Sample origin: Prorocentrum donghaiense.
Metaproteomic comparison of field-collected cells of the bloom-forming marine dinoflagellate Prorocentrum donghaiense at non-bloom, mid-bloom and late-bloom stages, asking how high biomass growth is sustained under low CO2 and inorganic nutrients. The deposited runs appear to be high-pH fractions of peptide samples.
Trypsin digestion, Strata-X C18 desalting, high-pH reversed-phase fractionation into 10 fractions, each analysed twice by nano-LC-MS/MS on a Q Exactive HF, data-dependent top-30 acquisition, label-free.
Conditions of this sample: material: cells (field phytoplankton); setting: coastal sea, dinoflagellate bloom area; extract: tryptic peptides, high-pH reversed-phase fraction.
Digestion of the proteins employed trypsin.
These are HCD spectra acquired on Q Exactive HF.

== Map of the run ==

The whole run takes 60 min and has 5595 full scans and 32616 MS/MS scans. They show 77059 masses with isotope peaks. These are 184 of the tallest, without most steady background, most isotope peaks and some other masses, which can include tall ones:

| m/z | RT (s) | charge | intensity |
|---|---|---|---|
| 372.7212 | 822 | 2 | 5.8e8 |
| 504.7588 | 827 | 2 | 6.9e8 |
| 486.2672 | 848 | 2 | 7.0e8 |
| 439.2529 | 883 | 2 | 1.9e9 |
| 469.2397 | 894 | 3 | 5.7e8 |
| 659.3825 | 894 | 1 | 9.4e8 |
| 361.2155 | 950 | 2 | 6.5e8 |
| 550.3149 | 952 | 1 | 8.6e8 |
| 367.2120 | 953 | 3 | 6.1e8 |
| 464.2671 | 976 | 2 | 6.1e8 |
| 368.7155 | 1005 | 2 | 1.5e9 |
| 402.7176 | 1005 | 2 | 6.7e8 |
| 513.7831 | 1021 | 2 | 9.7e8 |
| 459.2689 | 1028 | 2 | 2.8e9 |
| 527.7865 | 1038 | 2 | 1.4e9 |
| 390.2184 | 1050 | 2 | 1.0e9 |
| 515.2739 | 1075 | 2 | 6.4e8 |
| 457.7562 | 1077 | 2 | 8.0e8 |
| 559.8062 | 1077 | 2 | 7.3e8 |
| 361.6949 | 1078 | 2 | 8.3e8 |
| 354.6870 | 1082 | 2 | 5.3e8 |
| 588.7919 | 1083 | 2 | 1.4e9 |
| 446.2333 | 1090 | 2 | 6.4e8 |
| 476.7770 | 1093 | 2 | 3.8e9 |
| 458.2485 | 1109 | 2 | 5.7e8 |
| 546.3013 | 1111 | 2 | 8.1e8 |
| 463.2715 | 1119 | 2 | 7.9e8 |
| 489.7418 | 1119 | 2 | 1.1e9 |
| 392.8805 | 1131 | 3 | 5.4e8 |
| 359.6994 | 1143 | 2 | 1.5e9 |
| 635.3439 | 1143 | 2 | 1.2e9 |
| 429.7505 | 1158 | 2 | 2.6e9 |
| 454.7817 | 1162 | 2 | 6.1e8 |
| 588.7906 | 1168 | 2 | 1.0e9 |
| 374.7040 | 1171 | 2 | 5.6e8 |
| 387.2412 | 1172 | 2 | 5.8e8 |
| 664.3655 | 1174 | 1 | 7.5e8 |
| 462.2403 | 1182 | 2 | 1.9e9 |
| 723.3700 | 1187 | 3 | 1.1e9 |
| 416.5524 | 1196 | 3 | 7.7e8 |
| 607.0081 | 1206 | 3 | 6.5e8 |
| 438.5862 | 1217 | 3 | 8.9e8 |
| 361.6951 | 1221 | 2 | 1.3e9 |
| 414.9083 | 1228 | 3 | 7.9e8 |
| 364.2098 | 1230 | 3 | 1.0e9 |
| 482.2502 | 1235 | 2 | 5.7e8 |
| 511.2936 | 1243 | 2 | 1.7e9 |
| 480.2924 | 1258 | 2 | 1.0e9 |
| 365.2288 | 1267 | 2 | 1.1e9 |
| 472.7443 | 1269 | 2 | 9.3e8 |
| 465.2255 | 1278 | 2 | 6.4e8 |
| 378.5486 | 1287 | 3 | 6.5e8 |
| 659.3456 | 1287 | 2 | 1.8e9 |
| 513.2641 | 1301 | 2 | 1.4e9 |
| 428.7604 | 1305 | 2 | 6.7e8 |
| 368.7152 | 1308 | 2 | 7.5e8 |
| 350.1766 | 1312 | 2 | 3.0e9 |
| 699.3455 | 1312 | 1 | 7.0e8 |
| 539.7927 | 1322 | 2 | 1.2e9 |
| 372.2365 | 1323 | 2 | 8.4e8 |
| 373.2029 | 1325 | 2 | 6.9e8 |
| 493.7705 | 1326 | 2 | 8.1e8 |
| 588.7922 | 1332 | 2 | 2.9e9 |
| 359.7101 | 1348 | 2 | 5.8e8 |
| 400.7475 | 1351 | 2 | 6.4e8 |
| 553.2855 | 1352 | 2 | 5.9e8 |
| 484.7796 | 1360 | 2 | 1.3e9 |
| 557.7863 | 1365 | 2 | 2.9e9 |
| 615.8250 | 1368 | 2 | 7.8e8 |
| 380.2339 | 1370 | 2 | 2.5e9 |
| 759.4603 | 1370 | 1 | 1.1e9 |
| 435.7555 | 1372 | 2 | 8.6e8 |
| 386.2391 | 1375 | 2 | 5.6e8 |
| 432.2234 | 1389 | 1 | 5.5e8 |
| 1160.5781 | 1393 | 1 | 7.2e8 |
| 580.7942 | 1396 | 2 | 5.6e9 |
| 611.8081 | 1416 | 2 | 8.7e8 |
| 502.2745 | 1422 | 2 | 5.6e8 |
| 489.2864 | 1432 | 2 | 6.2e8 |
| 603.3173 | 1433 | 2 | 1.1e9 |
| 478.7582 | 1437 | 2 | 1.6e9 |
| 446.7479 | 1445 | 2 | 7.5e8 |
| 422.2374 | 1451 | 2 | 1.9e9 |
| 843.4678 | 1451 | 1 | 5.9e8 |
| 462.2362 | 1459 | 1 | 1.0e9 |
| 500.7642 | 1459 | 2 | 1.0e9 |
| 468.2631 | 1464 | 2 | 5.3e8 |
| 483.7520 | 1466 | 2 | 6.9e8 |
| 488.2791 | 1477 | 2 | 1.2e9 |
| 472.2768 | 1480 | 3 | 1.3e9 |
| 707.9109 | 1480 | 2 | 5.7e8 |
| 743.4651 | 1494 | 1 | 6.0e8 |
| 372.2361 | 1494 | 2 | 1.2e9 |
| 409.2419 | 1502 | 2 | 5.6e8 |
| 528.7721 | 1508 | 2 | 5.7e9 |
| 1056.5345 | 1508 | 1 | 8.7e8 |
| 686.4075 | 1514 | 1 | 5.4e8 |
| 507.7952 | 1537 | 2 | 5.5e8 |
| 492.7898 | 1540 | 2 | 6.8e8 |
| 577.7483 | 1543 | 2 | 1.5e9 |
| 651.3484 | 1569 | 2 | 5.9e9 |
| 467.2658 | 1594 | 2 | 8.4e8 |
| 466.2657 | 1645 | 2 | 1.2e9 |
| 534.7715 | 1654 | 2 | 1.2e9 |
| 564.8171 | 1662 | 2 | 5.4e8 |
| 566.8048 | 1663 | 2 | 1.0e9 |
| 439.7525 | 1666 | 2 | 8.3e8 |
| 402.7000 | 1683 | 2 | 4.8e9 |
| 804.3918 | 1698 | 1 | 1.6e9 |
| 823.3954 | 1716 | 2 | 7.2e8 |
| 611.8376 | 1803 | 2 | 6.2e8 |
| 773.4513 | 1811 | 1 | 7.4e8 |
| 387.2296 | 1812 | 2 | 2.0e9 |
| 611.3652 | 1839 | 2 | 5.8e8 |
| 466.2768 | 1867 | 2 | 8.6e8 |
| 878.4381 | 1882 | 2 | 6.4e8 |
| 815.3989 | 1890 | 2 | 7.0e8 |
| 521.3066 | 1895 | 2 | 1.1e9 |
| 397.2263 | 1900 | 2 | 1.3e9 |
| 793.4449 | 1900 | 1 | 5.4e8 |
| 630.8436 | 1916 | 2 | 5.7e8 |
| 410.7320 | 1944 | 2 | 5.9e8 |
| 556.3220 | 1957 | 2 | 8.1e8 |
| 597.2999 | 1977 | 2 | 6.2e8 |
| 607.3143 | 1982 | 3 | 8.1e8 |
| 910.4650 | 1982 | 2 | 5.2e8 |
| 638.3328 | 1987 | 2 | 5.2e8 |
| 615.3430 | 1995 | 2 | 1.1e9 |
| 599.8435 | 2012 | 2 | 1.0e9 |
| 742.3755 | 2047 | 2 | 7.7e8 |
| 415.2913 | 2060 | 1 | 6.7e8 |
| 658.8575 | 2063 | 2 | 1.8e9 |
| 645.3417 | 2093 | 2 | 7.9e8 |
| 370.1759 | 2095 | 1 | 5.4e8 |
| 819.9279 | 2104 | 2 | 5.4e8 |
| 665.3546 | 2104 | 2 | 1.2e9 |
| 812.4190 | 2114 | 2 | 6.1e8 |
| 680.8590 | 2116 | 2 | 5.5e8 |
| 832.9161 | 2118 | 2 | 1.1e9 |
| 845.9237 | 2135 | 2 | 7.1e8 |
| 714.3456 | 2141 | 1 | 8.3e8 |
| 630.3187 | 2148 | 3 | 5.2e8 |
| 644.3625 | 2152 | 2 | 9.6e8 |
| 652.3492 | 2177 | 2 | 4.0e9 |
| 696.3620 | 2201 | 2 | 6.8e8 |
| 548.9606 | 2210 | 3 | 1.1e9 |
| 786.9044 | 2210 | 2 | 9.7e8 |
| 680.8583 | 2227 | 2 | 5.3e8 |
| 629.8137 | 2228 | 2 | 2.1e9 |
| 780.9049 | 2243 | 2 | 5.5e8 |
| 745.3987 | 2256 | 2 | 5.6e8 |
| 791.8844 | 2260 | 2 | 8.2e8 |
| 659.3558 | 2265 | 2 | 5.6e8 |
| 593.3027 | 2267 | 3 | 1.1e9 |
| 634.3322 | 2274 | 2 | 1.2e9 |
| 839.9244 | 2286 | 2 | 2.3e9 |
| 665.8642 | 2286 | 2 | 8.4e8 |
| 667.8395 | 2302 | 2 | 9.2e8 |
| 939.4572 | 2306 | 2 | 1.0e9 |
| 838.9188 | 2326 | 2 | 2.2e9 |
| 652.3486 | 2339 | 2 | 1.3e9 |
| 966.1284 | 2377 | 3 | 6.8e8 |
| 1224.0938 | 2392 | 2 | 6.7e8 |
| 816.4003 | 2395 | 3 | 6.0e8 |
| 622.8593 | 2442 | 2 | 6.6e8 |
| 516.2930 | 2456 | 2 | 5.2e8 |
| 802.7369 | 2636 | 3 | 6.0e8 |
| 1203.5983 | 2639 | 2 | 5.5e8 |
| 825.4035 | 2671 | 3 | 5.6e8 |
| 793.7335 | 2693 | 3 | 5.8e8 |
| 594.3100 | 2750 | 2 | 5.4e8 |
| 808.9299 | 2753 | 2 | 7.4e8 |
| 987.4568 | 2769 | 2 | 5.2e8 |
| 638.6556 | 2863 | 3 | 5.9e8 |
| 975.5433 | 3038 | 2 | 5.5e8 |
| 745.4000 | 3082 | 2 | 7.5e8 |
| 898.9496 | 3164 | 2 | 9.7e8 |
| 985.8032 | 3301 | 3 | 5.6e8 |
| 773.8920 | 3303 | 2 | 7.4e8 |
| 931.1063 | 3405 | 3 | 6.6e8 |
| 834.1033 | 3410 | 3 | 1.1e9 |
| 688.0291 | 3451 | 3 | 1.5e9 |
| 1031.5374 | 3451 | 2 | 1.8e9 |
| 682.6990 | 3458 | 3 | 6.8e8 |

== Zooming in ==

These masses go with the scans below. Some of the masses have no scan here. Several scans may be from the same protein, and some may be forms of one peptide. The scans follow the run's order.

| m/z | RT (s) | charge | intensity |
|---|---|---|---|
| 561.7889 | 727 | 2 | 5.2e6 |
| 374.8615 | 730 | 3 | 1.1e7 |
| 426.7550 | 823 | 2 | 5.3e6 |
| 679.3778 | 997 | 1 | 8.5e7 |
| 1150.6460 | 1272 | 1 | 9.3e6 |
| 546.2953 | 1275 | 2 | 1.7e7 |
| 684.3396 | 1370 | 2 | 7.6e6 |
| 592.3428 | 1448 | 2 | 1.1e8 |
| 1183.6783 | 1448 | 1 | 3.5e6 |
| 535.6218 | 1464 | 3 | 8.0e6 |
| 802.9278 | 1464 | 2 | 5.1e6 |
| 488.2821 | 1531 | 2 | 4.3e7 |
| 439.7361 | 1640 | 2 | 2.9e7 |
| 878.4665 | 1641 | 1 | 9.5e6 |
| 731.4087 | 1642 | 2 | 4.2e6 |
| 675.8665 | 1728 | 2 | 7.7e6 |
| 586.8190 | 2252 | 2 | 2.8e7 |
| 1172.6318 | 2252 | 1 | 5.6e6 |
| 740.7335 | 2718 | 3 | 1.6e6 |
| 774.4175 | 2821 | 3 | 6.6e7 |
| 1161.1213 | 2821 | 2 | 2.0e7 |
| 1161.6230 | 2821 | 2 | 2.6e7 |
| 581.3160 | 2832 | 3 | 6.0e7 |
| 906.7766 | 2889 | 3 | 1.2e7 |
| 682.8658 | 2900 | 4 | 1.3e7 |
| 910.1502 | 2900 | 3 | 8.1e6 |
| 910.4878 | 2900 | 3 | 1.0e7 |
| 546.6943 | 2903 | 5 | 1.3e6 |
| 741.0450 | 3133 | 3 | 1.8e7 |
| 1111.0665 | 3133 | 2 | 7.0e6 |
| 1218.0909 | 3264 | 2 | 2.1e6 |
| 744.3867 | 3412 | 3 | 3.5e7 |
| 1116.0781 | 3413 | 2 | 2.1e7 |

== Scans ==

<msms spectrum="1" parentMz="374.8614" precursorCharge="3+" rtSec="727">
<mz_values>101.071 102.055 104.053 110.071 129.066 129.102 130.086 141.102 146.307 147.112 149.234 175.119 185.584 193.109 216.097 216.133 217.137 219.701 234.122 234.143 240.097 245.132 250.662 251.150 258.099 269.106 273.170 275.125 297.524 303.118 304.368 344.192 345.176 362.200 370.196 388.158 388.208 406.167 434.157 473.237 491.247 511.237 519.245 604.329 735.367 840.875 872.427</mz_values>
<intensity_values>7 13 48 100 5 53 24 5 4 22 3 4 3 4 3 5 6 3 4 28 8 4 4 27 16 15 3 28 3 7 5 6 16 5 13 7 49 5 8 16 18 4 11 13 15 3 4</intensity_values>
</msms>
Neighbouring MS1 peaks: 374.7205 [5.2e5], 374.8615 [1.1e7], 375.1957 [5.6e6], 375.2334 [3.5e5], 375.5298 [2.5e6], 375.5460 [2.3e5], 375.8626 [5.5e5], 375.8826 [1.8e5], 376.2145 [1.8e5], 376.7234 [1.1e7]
Fragment ions: immonium Q 101.071, immonium E 102.055, immonium M 104.053, immonium H 110.071, y1-H2O 129.102, y1-NH3 130.086, y1 147.112, internal QS 216.097, y2-H2O 216.133, internal MI-CO 217.137, y2 234.143, internal MI 245.132, b2 251.150, internal HM 269.106, internal HH 275.125, y3-H2O 344.192, y3-NH3 345.176, y3 362.200, b3-H2O 370.196, b3 388.208, internal HHM 406.167, y4-H2O 473.237, y4 491.247, b4 519.245, y5 604.329, y6 735.367, y7 872.427
Sequence: LHHMIEQSK (very strong)
From: Coatomer subunit delta (PCOR1329_LOCUS25487, A0ABN9S0V0, Prorocentrum cordatum)

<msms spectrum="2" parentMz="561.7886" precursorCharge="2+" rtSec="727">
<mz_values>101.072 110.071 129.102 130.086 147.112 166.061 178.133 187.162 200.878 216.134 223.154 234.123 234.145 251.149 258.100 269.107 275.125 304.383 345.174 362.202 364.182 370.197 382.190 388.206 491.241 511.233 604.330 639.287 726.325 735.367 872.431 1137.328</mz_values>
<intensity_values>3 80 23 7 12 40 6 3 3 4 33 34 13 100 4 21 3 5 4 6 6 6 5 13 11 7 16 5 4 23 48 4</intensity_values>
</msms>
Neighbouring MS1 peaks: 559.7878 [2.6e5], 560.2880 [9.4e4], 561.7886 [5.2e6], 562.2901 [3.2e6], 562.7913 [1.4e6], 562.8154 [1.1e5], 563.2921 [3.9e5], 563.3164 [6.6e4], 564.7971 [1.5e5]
Same neutral mass as scan 1, in a different charge state and at about the same time. Shared peaks include that scan's b3, y1, y2, y3, y4, y5, y6 and y7.
Fragment ions: immonium Q 101.072, immonium H 110.071, y1-H2O 129.102, y1-NH3 130.086, y1 147.112, y2-H2O 216.134, a2 223.154, y2 234.145, b2 251.149, internal HM 269.107, internal HH 275.125, y3-NH3 345.174, y3 362.202, b3-H2O 370.197, internal HMI 382.190, b3 388.206, y4 491.241, internal HMIE 511.233, y5 604.330, y6 735.367, y7 872.431
Sequence: LHHMIEQSK (very strong)
From: Coatomer subunit delta (PCOR1329_LOCUS25487, A0ABN9S0V0, Prorocentrum cordatum)

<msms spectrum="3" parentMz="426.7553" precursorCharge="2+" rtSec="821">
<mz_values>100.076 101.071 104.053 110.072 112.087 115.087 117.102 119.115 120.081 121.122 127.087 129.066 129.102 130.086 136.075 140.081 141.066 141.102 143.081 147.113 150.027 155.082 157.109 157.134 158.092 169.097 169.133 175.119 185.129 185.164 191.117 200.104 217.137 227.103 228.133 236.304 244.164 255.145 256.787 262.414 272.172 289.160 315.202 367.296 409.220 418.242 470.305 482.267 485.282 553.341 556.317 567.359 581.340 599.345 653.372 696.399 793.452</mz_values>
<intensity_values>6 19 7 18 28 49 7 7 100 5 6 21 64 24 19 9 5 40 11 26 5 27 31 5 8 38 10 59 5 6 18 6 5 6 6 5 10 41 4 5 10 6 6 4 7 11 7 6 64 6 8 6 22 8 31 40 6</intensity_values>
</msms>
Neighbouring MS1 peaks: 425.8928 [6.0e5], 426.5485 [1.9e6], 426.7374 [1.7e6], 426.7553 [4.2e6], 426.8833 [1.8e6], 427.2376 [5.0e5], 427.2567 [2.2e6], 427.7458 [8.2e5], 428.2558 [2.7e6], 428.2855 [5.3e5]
Fragment ions: immonium R-NH3 112.087, y1-H2O 157.109, y1-NH3 158.092, y1 175.119, y2-NH3 255.145, y2 272.172, precursor-NH3^2 418.242, y4 470.305, b4 482.267, a5 553.341, b5 581.340, y5 599.345, y6 696.399
Sequence: RPEVVPR (very strong)
From: 50S ribosomal protein L13 (PCOR1329_LOCUS84415, A0ABN9YGM9, Prorocentrum cordatum)

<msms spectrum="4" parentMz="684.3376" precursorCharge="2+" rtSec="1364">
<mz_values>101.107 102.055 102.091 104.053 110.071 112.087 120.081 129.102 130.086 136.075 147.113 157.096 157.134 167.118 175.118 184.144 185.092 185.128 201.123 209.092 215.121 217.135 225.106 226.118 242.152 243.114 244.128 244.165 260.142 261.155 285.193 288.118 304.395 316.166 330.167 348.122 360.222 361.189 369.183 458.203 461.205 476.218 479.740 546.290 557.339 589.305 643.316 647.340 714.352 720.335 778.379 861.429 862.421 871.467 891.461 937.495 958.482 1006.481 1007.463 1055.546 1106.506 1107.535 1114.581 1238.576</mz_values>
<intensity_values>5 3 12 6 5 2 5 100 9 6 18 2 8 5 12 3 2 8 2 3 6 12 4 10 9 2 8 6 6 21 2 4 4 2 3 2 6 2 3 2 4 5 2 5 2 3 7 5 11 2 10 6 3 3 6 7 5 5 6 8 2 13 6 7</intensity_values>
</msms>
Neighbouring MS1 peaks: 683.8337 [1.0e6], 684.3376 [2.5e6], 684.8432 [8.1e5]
Fragment ions: a1 101.107, immonium E 102.055, immonium M 104.053, y1-H2O 129.102, y1-NH3 130.086, y1 147.113, b2-NH3 243.114, y2-NH3 244.128, b2 260.142, y2 261.155, internal TGE 288.118, internal TDI 330.167, internal MTD 348.122, y3 360.222, b3 361.189, b4-H2O 458.203, internal MTDI 461.205, b4 476.218, y5 546.290, b5 589.305, y6 647.340, b6 720.335, y7 778.379, y8 891.461, y9 1006.481, b9 1007.463, b10 1106.506, y10 1107.535, y11 1238.576
Sequence: KMTDIMTGEVNK picked at isotope +1 (very strong)
From: Small ribosomal subunit protein eS1 (PCOR1329_LOCUS17886, A0ABN9R736, Prorocentrum cordatum)

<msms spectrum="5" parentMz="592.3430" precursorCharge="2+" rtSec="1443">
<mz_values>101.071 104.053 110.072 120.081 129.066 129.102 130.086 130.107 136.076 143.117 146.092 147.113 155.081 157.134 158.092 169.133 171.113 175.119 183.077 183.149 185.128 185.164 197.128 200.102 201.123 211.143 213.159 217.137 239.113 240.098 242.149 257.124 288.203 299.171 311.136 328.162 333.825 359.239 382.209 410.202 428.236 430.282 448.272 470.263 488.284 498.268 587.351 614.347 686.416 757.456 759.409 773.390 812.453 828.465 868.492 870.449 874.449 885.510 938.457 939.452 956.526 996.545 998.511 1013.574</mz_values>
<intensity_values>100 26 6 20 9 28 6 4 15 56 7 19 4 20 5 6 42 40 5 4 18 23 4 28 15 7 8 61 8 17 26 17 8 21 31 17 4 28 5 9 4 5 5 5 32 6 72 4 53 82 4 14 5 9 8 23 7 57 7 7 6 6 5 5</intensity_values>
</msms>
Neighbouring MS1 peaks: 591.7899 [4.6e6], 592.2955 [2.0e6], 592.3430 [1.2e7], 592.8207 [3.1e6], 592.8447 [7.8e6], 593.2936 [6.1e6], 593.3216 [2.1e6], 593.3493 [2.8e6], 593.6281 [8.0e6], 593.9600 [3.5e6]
Fragment ions: immonium Q 101.071, a2 143.117, internal AI-CO 157.134, y1-NH3 158.092, b2 171.113, y1 175.119, internal AI 185.128, internal AQ 200.102, internal QQ 257.124, y2 288.203, b3 299.171, internal AQQ 328.162, y3 359.239, b4-NH3 410.202, y4 488.284, b5 498.268, y5 587.351, y6 686.416, y7 757.456, y8-NH3 868.492, y8 885.510, y9-NH3 996.545, y9 1013.574
Sequence: VAQQAVVEAIR (very strong)
From: Methyltransferase domain-containing protein (PCOR1329_LOCUS35167, A0ABN9T3K1, Prorocentrum cordatum)

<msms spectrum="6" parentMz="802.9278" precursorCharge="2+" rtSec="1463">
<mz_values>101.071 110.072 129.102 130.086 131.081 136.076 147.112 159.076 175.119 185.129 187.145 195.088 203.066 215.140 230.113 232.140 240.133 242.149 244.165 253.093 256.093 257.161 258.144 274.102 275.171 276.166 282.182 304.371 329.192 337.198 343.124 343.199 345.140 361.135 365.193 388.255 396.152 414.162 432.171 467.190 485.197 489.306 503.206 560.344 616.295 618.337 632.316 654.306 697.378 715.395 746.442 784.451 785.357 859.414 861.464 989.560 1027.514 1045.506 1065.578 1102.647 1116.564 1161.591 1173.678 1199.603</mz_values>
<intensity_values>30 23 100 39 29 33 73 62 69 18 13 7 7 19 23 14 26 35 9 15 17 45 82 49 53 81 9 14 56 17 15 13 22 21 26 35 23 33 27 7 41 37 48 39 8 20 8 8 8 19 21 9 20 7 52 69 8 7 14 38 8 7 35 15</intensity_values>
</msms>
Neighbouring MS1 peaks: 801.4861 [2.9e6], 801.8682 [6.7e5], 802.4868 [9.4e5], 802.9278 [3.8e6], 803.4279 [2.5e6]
Fragment ions: immonium Q 101.071, y1-H2O 129.102, y1-NH3 130.086, a2 131.081, y1 147.112, b2 159.076, internal AL 185.129, internal TL-CO 187.145, internal DS 203.066, internal TL 215.140, internal SAA 230.113, internal LQ 242.149, b3-H2O 256.093, y2-H2O 257.161, y2-NH3 258.144, b3 274.102, y2 275.171, b4-H2O 343.124, internal TLQ 343.199, internal ADSA 345.140, b4 361.135, y3 388.255, b5-H2O 414.162, b5 432.171, b6-H2O 485.197, y4 489.306, b6 503.206, y5 560.344, b7 616.295, y7 746.442, b9 859.414, y8 861.464, y9 989.560, b11-H2O 1027.514, b11 1045.506, y10 1102.647, b12 1116.564, y11 1173.678, b13-H2O 1199.603
Sequence: SADSAALKDSVATLQK (very strong)
From: Uncharacterized protein (PCOR1329_LOCUS13929, A0ABN9QQ15, Prorocentrum cordatum)

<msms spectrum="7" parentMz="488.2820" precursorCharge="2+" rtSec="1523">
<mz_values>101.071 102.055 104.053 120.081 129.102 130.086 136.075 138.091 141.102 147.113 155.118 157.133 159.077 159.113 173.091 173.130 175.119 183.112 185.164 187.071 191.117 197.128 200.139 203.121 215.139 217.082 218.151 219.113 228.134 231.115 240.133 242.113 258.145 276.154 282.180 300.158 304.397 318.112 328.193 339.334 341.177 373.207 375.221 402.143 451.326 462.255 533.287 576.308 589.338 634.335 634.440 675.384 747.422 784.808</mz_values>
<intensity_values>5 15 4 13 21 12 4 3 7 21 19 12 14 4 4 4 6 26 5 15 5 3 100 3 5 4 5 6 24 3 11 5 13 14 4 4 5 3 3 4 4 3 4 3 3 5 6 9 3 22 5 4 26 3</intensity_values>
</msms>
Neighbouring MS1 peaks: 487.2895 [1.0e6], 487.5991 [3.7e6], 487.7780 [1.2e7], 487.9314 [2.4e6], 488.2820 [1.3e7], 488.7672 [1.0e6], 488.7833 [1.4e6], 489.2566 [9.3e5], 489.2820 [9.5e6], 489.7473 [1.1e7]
Fragment ions: immonium E 102.055, y1-H2O 129.102, y1-NH3 130.086, y1 147.113, internal AS 159.077, internal TA 173.091, internal LT-H2O 197.128, a2 200.139, internal LT 215.139, b2 228.134, y2-H2O 258.145, y2 276.154, internal LTAS 373.207, y3 375.221, y4 462.255, y5 533.287, y6 634.335, y7 747.422
Sequence: NLLTASVEK picked at isotope +1 (very strong)
From: Small ribosomal subunit protein eS1 (PCOR1329_LOCUS17886, A0ABN9R736, Prorocentrum cordatum)

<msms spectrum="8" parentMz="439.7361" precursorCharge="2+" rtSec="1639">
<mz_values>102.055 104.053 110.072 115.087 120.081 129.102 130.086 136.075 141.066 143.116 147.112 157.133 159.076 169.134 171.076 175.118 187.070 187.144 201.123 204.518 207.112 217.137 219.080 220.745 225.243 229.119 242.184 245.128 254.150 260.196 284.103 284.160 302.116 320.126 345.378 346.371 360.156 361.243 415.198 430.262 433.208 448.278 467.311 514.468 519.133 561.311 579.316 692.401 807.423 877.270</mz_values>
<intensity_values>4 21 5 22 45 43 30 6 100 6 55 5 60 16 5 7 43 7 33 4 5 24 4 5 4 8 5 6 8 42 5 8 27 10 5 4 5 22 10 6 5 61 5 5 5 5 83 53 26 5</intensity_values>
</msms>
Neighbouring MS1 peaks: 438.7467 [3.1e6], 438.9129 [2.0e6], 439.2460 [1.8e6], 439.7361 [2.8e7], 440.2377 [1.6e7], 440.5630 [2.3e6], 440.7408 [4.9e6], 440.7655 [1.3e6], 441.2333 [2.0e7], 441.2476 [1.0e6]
Fragment ions: immonium M 104.053, y1-H2O 129.102, y1-NH3 130.086, y1 147.112, a2 159.076, b2 187.070, internal DI-CO 201.123, internal MS 219.080, internal DI 229.119, y2-H2O 242.184, y2 260.196, internal MST-H2O 302.116, internal MST 320.126, internal DIM 360.156, y3 361.243, y4-H2O 430.262, internal IMST 433.208, y4 448.278, y5-H2O 561.311, y5 579.316, y6 692.401, y7 807.423
Sequence: ADIMSTLK (very strong)
From: Uncharacterized protein (PCOR1329_LOCUS6440, A0ABN9PYR0, Prorocentrum cordatum)

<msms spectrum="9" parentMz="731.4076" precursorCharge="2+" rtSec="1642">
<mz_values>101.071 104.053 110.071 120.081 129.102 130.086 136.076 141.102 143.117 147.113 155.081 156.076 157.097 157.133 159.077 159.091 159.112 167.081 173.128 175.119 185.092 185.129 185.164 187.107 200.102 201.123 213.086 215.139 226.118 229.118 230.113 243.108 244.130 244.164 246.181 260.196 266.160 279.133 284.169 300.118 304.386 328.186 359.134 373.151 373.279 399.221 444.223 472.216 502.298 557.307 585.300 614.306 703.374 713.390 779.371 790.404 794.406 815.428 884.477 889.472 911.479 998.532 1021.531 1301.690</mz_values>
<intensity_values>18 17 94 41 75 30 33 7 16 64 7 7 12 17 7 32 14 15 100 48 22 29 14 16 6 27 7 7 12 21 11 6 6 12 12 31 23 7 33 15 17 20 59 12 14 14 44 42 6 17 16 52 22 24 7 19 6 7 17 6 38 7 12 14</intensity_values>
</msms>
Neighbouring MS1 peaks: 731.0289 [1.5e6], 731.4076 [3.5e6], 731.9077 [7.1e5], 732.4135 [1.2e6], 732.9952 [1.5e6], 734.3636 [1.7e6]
Fragment ions: immonium H 110.071, y1-H2O 129.102, y1-NH3 130.086, y1 147.113, a2 201.123, b2 229.118, y2-H2O 266.160, y2 284.169, b3 328.186, b7 794.406, y8 884.477, b8-H2O 889.472, y9 1021.531
Sequence: LDVLHTDIATVHK (strong)
From: Uncharacterized protein (PCOR1329_LOCUS9937, A0ABN9QFL9, Prorocentrum cordatum)

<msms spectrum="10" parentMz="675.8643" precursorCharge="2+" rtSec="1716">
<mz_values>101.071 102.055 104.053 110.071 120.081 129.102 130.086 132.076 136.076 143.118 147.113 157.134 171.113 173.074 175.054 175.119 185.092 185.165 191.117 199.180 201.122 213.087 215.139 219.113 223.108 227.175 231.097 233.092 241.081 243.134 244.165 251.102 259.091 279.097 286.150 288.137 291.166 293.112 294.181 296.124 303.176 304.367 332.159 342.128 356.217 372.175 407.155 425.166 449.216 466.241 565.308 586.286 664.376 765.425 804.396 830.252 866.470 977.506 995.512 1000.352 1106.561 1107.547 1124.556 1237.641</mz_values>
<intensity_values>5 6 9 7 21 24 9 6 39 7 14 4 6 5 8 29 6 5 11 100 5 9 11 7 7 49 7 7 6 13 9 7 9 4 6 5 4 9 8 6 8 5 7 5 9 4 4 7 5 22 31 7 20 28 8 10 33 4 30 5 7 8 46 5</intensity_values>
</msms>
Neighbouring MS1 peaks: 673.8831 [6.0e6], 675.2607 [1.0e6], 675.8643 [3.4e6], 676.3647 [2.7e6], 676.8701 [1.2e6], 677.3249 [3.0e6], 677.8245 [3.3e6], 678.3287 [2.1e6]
Fragment ions: immonium Q 101.071, immonium E 102.055, immonium Y 136.076, y1 175.119, a2 199.180, internal TV 201.122, internal ET-H2O 213.087, internal LE-CO 215.139, b2 227.175, internal ET 231.097, internal EE-H2O 241.081, internal LE 243.134, internal EE 259.091, y2-NH3 286.150, y2 303.176, b3 356.217, internal LEE 372.175, y3-NH3 449.216, y3 466.241, y4 565.308, y5 664.376, y6 765.425, y7 866.470, y8-H2O 977.506, y8 995.512, y9 1124.556, y10 1237.641
Sequence: LLEETTVVYQR (very strong)
From: RRM domain-containing protein (PCOR1329_LOCUS43318, A0ABN9TXL9, Prorocentrum cordatum)

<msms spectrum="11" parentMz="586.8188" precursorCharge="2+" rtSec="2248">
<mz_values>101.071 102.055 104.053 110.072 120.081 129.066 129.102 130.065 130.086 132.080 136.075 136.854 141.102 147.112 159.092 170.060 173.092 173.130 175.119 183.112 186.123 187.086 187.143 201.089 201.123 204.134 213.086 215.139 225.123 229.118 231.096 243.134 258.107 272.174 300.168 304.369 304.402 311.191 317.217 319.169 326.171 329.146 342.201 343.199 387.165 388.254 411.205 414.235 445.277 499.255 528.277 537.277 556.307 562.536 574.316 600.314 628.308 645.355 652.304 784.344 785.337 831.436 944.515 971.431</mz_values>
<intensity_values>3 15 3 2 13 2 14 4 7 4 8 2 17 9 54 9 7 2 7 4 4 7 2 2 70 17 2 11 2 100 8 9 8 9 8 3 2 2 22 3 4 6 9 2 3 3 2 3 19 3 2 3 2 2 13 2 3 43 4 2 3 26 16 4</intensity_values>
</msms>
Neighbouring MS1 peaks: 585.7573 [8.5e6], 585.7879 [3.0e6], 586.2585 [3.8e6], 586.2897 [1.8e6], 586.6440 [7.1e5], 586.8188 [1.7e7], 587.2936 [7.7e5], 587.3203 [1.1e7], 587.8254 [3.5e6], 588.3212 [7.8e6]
Fragment ions: internal GA-CO 101.071, immonium E 102.055, internal GA 129.066, y1-H2O 129.102, y1-NH3 130.086, y1 147.112, immonium W 159.092, y2-H2O 186.123, a2 201.123, y2 204.134, internal EL-CO 215.139, internal EL-H2O 225.123, b2 229.118, internal EL 243.134, internal AEG 258.107, internal LW-CO 272.174, internal LW 300.168, y3 317.217, internal AEGA 329.146, b3 342.201, internal WAE 387.165, y4 388.254, y5 445.277, b4 528.277, y10^2 537.277, y6-H2O 556.307, y6 574.316, y7 645.355, y8 831.436, y9 944.515
Sequence: VELWAEGALGK (very strong)
From: NADH:ubiquinone oxidoreductase intermediate-associated protein 30 domain-containing protein (PCOR1329_LOCUS3479, A0ABN9PNT2, Prorocentrum cordatum)

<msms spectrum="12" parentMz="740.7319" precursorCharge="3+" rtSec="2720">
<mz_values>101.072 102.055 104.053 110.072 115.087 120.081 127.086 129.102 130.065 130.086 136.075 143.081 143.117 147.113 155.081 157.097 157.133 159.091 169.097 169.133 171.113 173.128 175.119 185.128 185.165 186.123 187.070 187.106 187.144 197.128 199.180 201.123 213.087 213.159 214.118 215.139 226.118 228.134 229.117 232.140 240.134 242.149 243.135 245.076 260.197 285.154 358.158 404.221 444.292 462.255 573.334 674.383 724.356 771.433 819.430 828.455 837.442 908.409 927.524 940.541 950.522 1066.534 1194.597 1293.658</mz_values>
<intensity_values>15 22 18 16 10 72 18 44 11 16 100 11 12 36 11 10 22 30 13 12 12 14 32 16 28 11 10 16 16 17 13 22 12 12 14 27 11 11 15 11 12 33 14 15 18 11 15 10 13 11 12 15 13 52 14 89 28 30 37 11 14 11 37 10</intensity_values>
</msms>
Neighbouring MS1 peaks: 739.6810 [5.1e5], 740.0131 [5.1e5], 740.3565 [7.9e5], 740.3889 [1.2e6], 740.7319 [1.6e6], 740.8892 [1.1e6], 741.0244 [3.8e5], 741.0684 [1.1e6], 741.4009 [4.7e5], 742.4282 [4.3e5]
Fragment ions: immonium E 102.055, immonium H 110.072, y1 175.119, a2 187.144, b2-H2O 197.128, b2 215.139, y2 232.140, internal LED 358.158, y4 444.292, y5 573.334, y6 674.383, b7 724.356, y7 771.433, b8-H2O 819.430, y8 828.455, b8 837.442, y9 927.524, b9 950.522, b11 1194.597, b12 1293.658
Sequence: LTAVHDSILEDVVGPTEIVGR (very strong)
From: RRM domain-containing protein (PCOR1329_LOCUS54417, A0ABN9V4B6, Prorocentrum cordatum)

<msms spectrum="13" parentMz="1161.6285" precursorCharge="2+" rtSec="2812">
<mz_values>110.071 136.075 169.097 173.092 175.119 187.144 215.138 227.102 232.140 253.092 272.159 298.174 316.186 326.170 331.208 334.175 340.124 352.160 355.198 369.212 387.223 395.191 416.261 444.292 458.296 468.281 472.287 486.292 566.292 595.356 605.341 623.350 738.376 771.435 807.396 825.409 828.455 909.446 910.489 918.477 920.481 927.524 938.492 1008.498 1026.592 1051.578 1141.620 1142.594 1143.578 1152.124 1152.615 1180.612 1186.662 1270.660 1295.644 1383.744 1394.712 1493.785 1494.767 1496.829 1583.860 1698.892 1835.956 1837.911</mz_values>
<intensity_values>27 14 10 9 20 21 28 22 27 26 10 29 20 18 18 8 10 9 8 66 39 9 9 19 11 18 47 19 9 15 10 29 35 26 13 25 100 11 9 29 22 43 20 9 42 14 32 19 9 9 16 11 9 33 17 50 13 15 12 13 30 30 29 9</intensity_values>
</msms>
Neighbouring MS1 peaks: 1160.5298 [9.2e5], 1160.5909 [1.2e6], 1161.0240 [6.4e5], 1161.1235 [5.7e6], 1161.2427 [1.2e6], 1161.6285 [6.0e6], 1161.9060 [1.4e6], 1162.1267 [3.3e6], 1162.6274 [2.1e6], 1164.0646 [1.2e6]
Fragment ions: immonium H 110.071, internal TA 173.092, y1 175.119, a2 187.144, b2 215.138, y2 232.140, internal HD 253.092, internal TAV 272.159, b3-H2O 298.174, b3 316.186, y3 331.208, internal HDS 340.124, internal VHD 352.160, internal VGPT 355.198, b4-H2O 369.212, b4 387.223, y4 444.292, a5 458.296, b5-H2O 468.281, b5 486.292, a6 595.356, b6-H2O 605.341, b6 623.350, b7 738.376, y7 771.435, b8-H2O 807.396, b8 825.409, y8 828.455, y9-NH3 910.489, y17^2 918.477, b9-H2O 920.481, y9 927.524, b9 938.492, y10 1026.592, b10 1051.578, y11 1141.620, precursor-H2O^2 1152.124, precursor-NH3^2 1152.615, b11 1180.612, y12 1270.660, b12 1295.644, y13 1383.744, b13 1394.712, b14 1493.785, y14 1496.829, y15 1583.860, y16 1698.892, y17 1835.956
Sequence: TLTAVHDSILEDVVGPTEIVGR picked at isotope +1 (very strong)
From: RRM domain-containing protein (PCOR1329_LOCUS54417, A0ABN9V4B6, Prorocentrum cordatum)

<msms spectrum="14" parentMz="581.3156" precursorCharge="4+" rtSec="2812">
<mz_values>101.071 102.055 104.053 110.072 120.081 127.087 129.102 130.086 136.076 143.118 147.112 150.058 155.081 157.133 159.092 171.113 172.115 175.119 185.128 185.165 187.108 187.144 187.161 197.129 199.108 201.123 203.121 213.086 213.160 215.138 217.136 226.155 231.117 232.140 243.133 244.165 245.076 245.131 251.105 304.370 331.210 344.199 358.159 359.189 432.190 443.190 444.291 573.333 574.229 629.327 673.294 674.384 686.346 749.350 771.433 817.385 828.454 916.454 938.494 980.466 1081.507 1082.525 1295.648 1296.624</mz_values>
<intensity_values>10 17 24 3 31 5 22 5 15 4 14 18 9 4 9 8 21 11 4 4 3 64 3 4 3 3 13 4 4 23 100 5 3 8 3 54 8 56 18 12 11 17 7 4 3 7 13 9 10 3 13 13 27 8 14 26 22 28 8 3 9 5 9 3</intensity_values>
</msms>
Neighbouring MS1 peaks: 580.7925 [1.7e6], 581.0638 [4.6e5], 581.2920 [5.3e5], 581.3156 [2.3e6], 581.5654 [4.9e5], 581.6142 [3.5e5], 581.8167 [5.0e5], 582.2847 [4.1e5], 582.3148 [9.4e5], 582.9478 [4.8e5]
Fragment ions: immonium E 102.055, immonium H 110.072, y1 175.119, a2 187.144, b2-H2O 197.129, b2 215.138, y2 232.140, y3 331.210, internal LED 358.159, y4 444.291, y5 573.333, y6 674.384, y7 771.433, y8 828.454, b9 938.494, b12 1295.648
Sequence: TLTAVHDSILEDVVGPTEIVGR picked at isotope +1 (very strong)
From: RRM domain-containing protein (PCOR1329_LOCUS54417, A0ABN9V4B6, Prorocentrum cordatum)

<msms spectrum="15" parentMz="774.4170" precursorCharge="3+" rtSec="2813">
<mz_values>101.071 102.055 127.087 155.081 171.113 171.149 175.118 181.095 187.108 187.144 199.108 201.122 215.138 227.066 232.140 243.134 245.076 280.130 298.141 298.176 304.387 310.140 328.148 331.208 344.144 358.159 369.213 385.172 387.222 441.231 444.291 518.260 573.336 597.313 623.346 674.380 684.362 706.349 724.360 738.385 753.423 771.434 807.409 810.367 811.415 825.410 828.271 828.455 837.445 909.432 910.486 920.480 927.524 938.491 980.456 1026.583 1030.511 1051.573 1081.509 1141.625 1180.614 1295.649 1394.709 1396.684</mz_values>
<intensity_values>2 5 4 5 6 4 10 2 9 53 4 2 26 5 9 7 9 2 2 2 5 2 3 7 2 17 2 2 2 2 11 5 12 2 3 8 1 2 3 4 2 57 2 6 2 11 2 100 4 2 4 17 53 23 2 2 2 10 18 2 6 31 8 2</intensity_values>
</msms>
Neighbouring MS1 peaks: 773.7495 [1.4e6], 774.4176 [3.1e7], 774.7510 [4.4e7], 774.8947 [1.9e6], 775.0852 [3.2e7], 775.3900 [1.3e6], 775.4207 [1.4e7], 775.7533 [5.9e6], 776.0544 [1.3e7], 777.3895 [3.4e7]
Compared with scan 12, this peptide measures about 101.06 Da heavier. Recurring here: scan 12's y1, y2, y4, y5, y6, y7, y8 and y9. Shifted by that mass: that scan's b7 to 825.410 (b8 here), b8 to 938.491 (b9 here), b9 to 1051.573 (b10 here), b11 to 1295.649 (b12 here), b12 to 1394.709 (b13 here).
Fragment ions: immonium E 102.055, internal GP-CO 127.087, internal GP 155.081, internal AV 171.113, y1 175.118, internal PT-H2O 181.095, a2 187.144, internal PT 199.108, internal SI 201.122, b2 215.138, internal ED-H2O 227.066, y2 232.140, internal LE 243.134, internal ED 245.076, b3-H2O 298.176, internal PTE-H2O 310.140, internal PTE 328.148, y3 331.208, internal EDV 344.144, internal LED 358.159, b4-H2O 369.213, internal GPTE 385.172, b4 387.222, internal PTEI 441.231, y4 444.291, y5 573.336, b6 623.346, y6 674.380, b7 738.385, y7-H2O 753.423, y7 771.434, b8 825.410, y8 828.455, y9-NH3 910.486, b9-H2O 920.480, y9 927.524, b9 938.491, y10 1026.583, b10 1051.573, y11 1141.625, b11 1180.614, b12 1295.649, b13 1394.709
Sequence: TLTAVHDSILEDVVGPTEIVGR (very strong)
From: RRM domain-containing protein (PCOR1329_LOCUS54417, A0ABN9V4B6, Prorocentrum cordatum)

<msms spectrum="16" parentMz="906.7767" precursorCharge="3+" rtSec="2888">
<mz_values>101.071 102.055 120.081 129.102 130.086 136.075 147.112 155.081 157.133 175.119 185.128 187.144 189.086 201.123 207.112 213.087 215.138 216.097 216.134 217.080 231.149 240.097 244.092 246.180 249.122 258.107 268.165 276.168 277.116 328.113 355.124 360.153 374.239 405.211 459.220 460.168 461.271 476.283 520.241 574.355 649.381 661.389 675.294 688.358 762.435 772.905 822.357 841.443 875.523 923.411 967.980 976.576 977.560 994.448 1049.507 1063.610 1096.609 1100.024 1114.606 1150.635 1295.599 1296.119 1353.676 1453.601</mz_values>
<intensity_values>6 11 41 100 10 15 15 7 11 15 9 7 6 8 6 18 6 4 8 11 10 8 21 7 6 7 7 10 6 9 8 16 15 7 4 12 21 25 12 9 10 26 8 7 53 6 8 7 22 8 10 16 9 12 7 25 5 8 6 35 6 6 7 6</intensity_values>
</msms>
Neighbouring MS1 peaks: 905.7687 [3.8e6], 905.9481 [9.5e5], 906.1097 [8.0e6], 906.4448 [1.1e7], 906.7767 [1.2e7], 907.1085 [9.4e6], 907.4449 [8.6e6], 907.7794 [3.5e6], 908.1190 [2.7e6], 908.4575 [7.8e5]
Fragment ions: none
Sequence: none found

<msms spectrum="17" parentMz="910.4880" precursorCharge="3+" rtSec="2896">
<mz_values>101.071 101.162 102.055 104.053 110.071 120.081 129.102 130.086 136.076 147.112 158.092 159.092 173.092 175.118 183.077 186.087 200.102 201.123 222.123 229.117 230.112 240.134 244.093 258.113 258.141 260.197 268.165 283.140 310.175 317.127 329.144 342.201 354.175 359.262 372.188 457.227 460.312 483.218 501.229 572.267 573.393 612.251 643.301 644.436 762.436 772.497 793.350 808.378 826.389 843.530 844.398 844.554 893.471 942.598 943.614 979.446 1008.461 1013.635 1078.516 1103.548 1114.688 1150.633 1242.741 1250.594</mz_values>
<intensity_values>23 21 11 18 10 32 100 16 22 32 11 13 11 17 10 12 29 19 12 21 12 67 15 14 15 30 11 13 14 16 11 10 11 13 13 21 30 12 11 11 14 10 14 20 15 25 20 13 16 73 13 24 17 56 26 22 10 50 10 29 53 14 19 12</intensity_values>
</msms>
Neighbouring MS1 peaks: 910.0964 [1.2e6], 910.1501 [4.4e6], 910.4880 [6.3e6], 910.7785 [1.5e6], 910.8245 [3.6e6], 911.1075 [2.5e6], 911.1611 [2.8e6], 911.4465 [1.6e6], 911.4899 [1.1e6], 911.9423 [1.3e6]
Fragment ions: immonium Q 101.071, a1 102.055, y1-H2O 129.102, y1-NH3 130.086, y1 147.112, internal TA 173.092, internal AQ 200.102, internal TV 201.123, internal QT 230.112, b2-H2O 240.134, internal NE 244.093, b2 258.141, y2 260.197, internal AQE 329.144, b3-H2O 354.175, y3 359.262, b3 372.188, y4 460.312, b4-H2O 483.218, b4 501.229, y5 573.393, b5-H2O 612.251, y6 644.436, y7 772.497, b7-H2O 826.389, y8 843.530, b7 844.398, y9 942.598, y10 1013.635, b20^2 1078.516, y11 1114.688, y12 1242.741
Sequence: EKNEETIKDAQEAQTAVAQALTVLK picked at isotope +1 (strong)
From: Uncharacterized protein (PCOR1329_LOCUS41993, A0ABN9TSY4, Prorocentrum cordatum)

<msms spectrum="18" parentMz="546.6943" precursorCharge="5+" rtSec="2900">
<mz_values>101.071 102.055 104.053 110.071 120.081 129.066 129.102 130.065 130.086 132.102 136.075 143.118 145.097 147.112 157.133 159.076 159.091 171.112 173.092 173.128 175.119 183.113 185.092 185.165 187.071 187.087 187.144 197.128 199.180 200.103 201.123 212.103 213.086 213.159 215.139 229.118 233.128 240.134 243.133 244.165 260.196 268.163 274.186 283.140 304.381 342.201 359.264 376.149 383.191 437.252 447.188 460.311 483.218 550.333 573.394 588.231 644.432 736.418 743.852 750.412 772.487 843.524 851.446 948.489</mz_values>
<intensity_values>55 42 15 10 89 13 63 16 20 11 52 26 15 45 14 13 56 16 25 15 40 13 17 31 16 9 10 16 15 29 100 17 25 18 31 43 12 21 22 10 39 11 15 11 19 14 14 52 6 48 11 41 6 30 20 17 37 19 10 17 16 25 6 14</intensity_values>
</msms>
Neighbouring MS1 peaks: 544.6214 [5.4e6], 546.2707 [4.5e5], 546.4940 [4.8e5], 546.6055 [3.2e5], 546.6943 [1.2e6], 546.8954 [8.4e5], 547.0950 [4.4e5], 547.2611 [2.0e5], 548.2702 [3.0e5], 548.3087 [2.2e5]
Fragment ions: immonium Q 101.071, a1 102.055, y1-H2O 129.102, y1-NH3 130.086, y1 147.112, b2-H2O 240.134, y2 260.196, y3 359.264, y4 460.311, b4-H2O 483.218, y5 573.394, y6 644.432, b13^2 743.852, y7 772.487, y8 843.524
Sequence: EKNEETIKDAQEAQTAVAQALTVLK picked at isotope +1 (strong)
From: Uncharacterized protein (PCOR1329_LOCUS41993, A0ABN9TSY4, Prorocentrum cordatum)

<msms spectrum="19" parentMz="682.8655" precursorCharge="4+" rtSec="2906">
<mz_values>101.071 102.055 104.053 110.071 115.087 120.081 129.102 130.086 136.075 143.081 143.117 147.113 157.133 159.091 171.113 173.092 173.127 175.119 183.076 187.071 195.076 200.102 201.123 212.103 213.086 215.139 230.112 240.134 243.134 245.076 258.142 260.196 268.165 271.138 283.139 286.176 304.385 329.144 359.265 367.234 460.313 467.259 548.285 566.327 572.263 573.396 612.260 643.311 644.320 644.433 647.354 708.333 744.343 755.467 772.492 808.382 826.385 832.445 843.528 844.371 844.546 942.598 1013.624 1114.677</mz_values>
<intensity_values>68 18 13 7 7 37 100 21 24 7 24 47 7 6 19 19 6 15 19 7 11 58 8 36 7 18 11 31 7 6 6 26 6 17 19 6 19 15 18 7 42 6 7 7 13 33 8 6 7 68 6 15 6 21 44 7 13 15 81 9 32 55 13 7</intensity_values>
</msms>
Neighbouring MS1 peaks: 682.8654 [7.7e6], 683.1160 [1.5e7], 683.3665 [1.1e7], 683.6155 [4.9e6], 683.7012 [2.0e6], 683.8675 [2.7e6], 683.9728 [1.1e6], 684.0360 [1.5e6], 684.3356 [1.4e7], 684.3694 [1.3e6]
Fragment ions: immonium Q 101.071, a1 102.055, y1-H2O 129.102, y1-NH3 130.086, internal AV-CO 143.117, y1 147.113, internal AV 171.113, internal TA 173.092, internal TV-CO 173.127, internal DA 187.071, internal AQ 200.102, internal TV 201.123, internal QT-H2O 212.103, internal TI 215.139, internal QT 230.112, b2-H2O 240.134, b2 258.142, y2 260.196, internal ALT-H2O 268.165, internal AQA 271.138, internal ALT 286.176, internal AQE 329.144, y3 359.265, y4 460.313, y5 573.396, b5-H2O 612.260, y6 644.433, b12^2 708.333, y7-NH3 755.467, y7 772.492, b7-H2O 826.385, y8 843.528, y9 942.598, y10 1013.624, y11 1114.677
Sequence: EKNEETIKDAQEAQTAVAQALTVLK (very strong)
From: Uncharacterized protein (PCOR1329_LOCUS41993, A0ABN9TSY4, Prorocentrum cordatum)

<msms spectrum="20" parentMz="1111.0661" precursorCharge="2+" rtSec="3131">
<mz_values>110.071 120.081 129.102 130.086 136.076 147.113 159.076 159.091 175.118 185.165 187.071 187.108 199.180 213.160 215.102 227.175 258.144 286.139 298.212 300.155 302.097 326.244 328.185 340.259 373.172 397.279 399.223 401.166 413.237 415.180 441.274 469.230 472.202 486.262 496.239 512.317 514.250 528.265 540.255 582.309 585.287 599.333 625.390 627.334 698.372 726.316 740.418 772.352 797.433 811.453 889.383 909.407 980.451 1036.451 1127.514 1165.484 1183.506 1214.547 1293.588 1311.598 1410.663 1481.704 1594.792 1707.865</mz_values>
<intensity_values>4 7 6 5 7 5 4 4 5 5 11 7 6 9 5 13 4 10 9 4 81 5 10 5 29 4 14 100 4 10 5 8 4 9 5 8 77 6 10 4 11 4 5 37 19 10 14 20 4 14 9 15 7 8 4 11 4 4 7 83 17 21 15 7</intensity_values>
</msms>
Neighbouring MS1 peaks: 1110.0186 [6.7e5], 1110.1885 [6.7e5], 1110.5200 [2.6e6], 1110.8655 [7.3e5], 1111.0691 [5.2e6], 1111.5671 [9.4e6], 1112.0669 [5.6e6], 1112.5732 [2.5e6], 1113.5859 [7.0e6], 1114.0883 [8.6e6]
Fragment ions: immonium H 110.071, immonium F 120.081, y1-H2O 129.102, y1-NH3 130.086, immonium Y 136.076, y1 147.113, a2 159.076, internal VI-CO 185.165, b2 187.071, internal DV-CO 187.108, internal II-CO 199.180, internal VI 213.160, internal DV 215.102, internal II 227.175, y2-H2O 258.144, internal ADV 286.139, internal ILA 298.212, b3 302.097, internal VII 326.244, internal DVI 328.185, internal IIL 340.259, a4 373.172, internal ILAV 397.279, internal ADVI 399.223, b4 401.166, b5-H2O 496.239, b5 514.250, internal PSFAH 540.255, b6 627.334, b7 740.418, y6 772.352, b8 811.453, y7 909.407, y8 980.451, y9 1127.514, y10 1214.547, y11-H2O 1293.588, y11 1311.598, y12 1410.663, y13 1481.704, y14 1594.792, y15 1707.865
Sequence: DADVIILAVPSFAHGEYFEK (very strong)
From: Opine dehydrogenase domain-containing protein (PCOR1329_LOCUS8289, A0ABN9Q5R4, Prorocentrum cordatum)

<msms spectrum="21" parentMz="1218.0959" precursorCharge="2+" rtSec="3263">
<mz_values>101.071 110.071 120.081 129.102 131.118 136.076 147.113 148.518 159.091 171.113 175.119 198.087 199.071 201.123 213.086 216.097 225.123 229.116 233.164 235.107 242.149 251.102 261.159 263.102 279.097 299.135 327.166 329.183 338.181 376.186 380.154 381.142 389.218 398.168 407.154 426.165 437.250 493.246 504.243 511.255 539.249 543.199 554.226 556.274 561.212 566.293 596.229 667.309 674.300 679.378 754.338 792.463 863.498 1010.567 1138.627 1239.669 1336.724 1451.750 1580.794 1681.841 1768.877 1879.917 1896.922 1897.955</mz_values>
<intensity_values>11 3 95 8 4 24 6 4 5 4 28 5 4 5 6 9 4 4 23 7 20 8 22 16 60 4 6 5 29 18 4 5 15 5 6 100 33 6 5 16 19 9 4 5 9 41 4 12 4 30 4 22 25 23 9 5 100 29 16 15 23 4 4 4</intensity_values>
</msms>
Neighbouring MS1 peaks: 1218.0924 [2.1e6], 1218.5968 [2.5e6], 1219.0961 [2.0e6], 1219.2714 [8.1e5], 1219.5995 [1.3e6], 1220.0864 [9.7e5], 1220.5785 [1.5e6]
Fragment ions: immonium Q 101.071, immonium F 120.081, immonium Y 136.076, y1 175.119, internal QS-H2O 198.087, internal EV-CO 201.123, internal DP 213.086, internal QS 216.097, internal EV 229.116, internal FL-CO 233.164, internal DF-CO 235.107, internal LQ 242.149, a2 251.102, internal FL 261.159, internal DF 263.102, b2 279.097, internal PTQ 327.166, internal LQS 329.183, y2 338.181, internal DFL 376.186, internal FLQ 389.218, a3 398.168, b3 426.165, y3 437.250, internal DFLQ 504.243, a4 511.255, b4 539.249, y4 566.293, b5 667.309, y5 679.378, b6 754.338, y6 792.463, y7 863.498, y8 1010.567, y9 1138.627, y10 1239.669, y11 1336.724, y12 1451.750, y13 1580.794, y14 1681.841, y15 1768.877, y16-NH3 1879.917, y16 1896.922
Sequence: YDFLQSTEDPTQFALLEVYR (very strong)
From: ABM domain-containing protein (PCOR1329_LOCUS64568, A0ABN9W6T8, Prorocentrum cordatum)

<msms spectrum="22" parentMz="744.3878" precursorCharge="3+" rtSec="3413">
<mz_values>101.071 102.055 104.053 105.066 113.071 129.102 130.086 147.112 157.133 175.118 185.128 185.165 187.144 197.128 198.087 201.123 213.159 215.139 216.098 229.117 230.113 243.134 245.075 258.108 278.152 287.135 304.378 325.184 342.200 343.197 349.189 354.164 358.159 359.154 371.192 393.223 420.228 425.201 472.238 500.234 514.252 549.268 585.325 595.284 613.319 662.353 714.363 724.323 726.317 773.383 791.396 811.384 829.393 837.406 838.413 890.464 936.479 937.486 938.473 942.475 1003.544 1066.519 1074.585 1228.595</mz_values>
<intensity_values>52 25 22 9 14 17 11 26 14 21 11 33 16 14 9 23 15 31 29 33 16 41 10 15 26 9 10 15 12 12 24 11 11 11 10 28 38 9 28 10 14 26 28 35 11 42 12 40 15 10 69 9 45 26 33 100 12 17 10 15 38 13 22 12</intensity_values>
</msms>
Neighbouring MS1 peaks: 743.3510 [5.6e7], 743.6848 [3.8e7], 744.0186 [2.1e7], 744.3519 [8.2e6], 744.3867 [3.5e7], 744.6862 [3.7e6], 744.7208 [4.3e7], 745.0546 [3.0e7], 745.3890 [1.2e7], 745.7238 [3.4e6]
Fragment ions: immonium Q 101.071, immonium E 102.055, immonium M 104.053, y1-H2O 129.102, y1-NH3 130.086, y1 147.112, internal AI-CO 157.133, internal AI 185.128, internal IV-CO 185.165, a2 187.144, b2-H2O 197.128, internal SQ-H2O 198.087, internal LS 201.123, internal IV 213.159, b2 215.139, internal SQ 216.098, internal DL 229.117, internal TQ 230.113, internal EI 243.134, internal ED 245.075, internal QE 258.108, y2 278.152, internal SQA 287.135, b3-H2O 325.184, internal IVE 342.200, b3 343.197, y3 349.189, internal IED 358.159, internal TQE 359.154, internal QEI 371.192, y4 420.228, b4 472.238, internal QEIE 500.234, y5 549.268, b5 585.325, y6 662.353, b6 714.363, y7-H2O 773.383, y7 791.396, b7-H2O 811.384, b7 829.393, y8 890.464, b8 942.475, y9 1003.544, y10 1074.585, b11 1228.595
Sequence: LTQEIEDLSQAIVEIEAAMK (very strong)
From: Methyltransferase domain-containing protein (PCOR1329_LOCUS35167, A0ABN9T3K1, Prorocentrum cordatum)
Looks chimeric with: GMGGESGGVIGM(+15.99)LEVIESDFAR, charge 3, m/z 743.02; its peaks: y1 175.118, y3 393.223, y5 595.284, y6 724.323, y7 837.406, y8 936.479

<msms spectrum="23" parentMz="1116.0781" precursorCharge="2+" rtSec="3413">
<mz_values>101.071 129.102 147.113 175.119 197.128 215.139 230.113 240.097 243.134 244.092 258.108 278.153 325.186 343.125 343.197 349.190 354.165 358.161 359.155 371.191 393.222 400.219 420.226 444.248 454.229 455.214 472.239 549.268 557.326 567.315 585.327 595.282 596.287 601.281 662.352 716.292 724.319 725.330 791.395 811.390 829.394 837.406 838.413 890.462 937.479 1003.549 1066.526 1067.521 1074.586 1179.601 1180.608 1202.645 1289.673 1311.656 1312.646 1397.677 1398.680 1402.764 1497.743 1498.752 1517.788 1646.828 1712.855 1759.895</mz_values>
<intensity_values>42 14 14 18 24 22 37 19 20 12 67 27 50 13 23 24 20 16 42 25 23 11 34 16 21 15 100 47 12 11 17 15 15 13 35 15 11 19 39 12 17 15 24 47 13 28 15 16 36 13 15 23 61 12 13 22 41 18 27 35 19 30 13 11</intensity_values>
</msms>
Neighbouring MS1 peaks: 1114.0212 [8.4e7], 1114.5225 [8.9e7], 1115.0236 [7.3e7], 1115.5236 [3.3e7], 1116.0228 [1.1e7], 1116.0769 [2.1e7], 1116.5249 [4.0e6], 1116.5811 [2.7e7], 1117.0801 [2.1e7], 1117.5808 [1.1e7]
Same neutral mass as scan 22, at another charge and at about the same time. Recurring here: that scan's y3, y4, y5, y6, y7, y8, y9 and y10.
Fragment ions: immonium Q 101.071, y1-H2O 129.102, y1 147.113, b2-H2O 197.128, b2 215.139, internal TQ 230.113, internal QE-H2O 240.097, internal EI 243.134, internal QE 258.108, y2 278.153, b3-H2O 325.186, b3 343.197, y3 349.190, internal IED 358.161, internal TQE 359.155, internal QEI 371.191, internal LSQA 400.219, y4 420.226, a4 444.248, b4-H2O 454.229, b4-NH3 455.214, b4 472.239, y5 549.268, a5 557.326, b5-H2O 567.315, b5 585.327, y6 662.352, y7 791.395, b7-H2O 811.390, b7 829.394, y8 890.462, y9 1003.549, y10 1074.586, y11 1202.645, y12 1289.673, y13 1402.764, y14 1517.788, y15 1646.828
Sequence: LTQEIEDLSQAIVEIEAAMK (very strong)
From: Methyltransferase domain-containing protein (PCOR1329_LOCUS35167, A0ABN9T3K1, Prorocentrum cordatum)

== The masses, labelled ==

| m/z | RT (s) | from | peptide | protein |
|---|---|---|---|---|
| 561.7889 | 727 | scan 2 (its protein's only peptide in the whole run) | LHHMIEQSK | Coatomer subunit delta (A0ABN9S0V0) (rests on one peptide) |
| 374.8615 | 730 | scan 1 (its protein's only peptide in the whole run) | LHHMIEQSK | Coatomer subunit delta (A0ABN9S0V0) (rests on one peptide) |
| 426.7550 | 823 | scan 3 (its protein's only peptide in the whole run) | RPEVVPR | 50S ribosomal protein L13 (A0ABN9YGM9) (rests on one peptide) |
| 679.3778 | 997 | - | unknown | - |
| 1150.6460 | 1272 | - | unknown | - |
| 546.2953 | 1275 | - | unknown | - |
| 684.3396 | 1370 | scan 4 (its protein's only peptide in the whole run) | KMTDIMTGEVNK picked at isotope +1 | Small ribosomal subunit protein eS1 (A0ABN9R736) (rests on one peptide) |
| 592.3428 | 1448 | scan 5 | VAQQAVVEAIR | Methyltransferase domain-containing protein (A0ABN9T3K1) |
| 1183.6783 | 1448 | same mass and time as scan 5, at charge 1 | VAQQAVVEAIR | Methyltransferase domain-containing protein (A0ABN9T3K1) |
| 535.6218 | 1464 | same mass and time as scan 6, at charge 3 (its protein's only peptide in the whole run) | SADSAALKDSVATLQK | Uncharacterized protein (A0ABN9QQ15) (rests on one peptide) |
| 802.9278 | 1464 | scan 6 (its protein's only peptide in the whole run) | SADSAALKDSVATLQK | Uncharacterized protein (A0ABN9QQ15) (rests on one peptide) |
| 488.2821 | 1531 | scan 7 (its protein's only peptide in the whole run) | NLLTASVEK picked at isotope +1 | Small ribosomal subunit protein eS1 (A0ABN9R736) (rests on one peptide) |
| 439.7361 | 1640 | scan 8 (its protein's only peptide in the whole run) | ADIMSTLK | Uncharacterized protein (A0ABN9PYR0) (rests on one peptide) |
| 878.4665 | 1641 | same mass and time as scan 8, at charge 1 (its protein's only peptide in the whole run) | ADIMSTLK | Uncharacterized protein (A0ABN9PYR0) (rests on one peptide) |
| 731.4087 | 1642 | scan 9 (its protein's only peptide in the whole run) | LDVLHTDIATVHK | Uncharacterized protein (A0ABN9QFL9) (rests on one peptide) |
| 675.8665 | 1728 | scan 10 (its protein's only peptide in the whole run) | LLEETTVVYQR | RRM domain-containing protein (A0ABN9TXL9) (rests on one peptide) |
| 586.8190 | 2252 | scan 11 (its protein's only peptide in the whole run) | VELWAEGALGK | NADH:ubiquinone oxidoreductase intermediate-associated protein 30 domain-containing protein (A0ABN9PNT2) (rests on one peptide) |
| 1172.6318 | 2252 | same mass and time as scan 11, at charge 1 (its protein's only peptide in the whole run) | VELWAEGALGK | NADH:ubiquinone oxidoreductase intermediate-associated protein 30 domain-containing protein (A0ABN9PNT2) (rests on one peptide) |
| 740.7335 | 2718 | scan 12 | LTAVHDSILEDVVGPTEIVGR | RRM domain-containing protein (A0ABN9V4B6) |
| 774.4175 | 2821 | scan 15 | TLTAVHDSILEDVVGPTEIVGR | RRM domain-containing protein (A0ABN9V4B6) |
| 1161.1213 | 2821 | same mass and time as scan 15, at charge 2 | TLTAVHDSILEDVVGPTEIVGR | RRM domain-containing protein (A0ABN9V4B6) |
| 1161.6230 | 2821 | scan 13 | TLTAVHDSILEDVVGPTEIVGR picked at isotope +1 | RRM domain-containing protein (A0ABN9V4B6) |
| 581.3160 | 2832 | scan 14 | TLTAVHDSILEDVVGPTEIVGR picked at isotope +1 | RRM domain-containing protein (A0ABN9V4B6) |
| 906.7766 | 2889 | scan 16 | unknown | - |
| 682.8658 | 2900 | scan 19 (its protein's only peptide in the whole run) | EKNEETIKDAQEAQTAVAQALTVLK | Uncharacterized protein (A0ABN9TSY4) (rests on one peptide) |
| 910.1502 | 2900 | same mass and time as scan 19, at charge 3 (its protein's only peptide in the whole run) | EKNEETIKDAQEAQTAVAQALTVLK | Uncharacterized protein (A0ABN9TSY4) (rests on one peptide) |
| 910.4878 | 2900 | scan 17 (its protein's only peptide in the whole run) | EKNEETIKDAQEAQTAVAQALTVLK picked at isotope +1 | Uncharacterized protein (A0ABN9TSY4) (rests on one peptide) |
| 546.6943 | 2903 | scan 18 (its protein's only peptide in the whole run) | EKNEETIKDAQEAQTAVAQALTVLK picked at isotope +1 | Uncharacterized protein (A0ABN9TSY4) (rests on one peptide) |
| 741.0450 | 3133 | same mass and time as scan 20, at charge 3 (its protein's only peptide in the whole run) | DADVIILAVPSFAHGEYFEK | Opine dehydrogenase domain-containing protein (A0ABN9Q5R4) (rests on one peptide) |
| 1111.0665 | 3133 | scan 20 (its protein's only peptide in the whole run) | DADVIILAVPSFAHGEYFEK | Opine dehydrogenase domain-containing protein (A0ABN9Q5R4) (rests on one peptide) |
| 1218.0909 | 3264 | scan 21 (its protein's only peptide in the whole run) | YDFLQSTEDPTQFALLEVYR | ABM domain-containing protein (A0ABN9W6T8) (rests on one peptide) |
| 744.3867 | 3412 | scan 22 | LTQEIEDLSQAIVEIEAAMK | Methyltransferase domain-containing protein (A0ABN9T3K1) |
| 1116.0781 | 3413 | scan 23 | LTQEIEDLSQAIVEIEAAMK | Methyltransferase domain-containing protein (A0ABN9T3K1) |

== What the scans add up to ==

- Scans 4 and 7: 2 peptides of Small ribosomal subunit protein eS1 (PCOR1329_LOCUS17886, A0ABN9R736, Prorocentrum cordatum). These scans cover residues 348-359 and 433-441 of its 447 residues.
- Scans 5, 22 and 23: 2 peptides of Methyltransferase domain-containing protein (PCOR1329_LOCUS35167, A0ABN9T3K1, Prorocentrum cordatum). These scans cover residues 828-847 and 869-879 of its 1047 residues.
- Scans 12, 13, 14 and 15: 2 peptides of RRM domain-containing protein (PCOR1329_LOCUS54417, A0ABN9V4B6, Prorocentrum cordatum). These scans cover residues 153-174 of its 405 residues.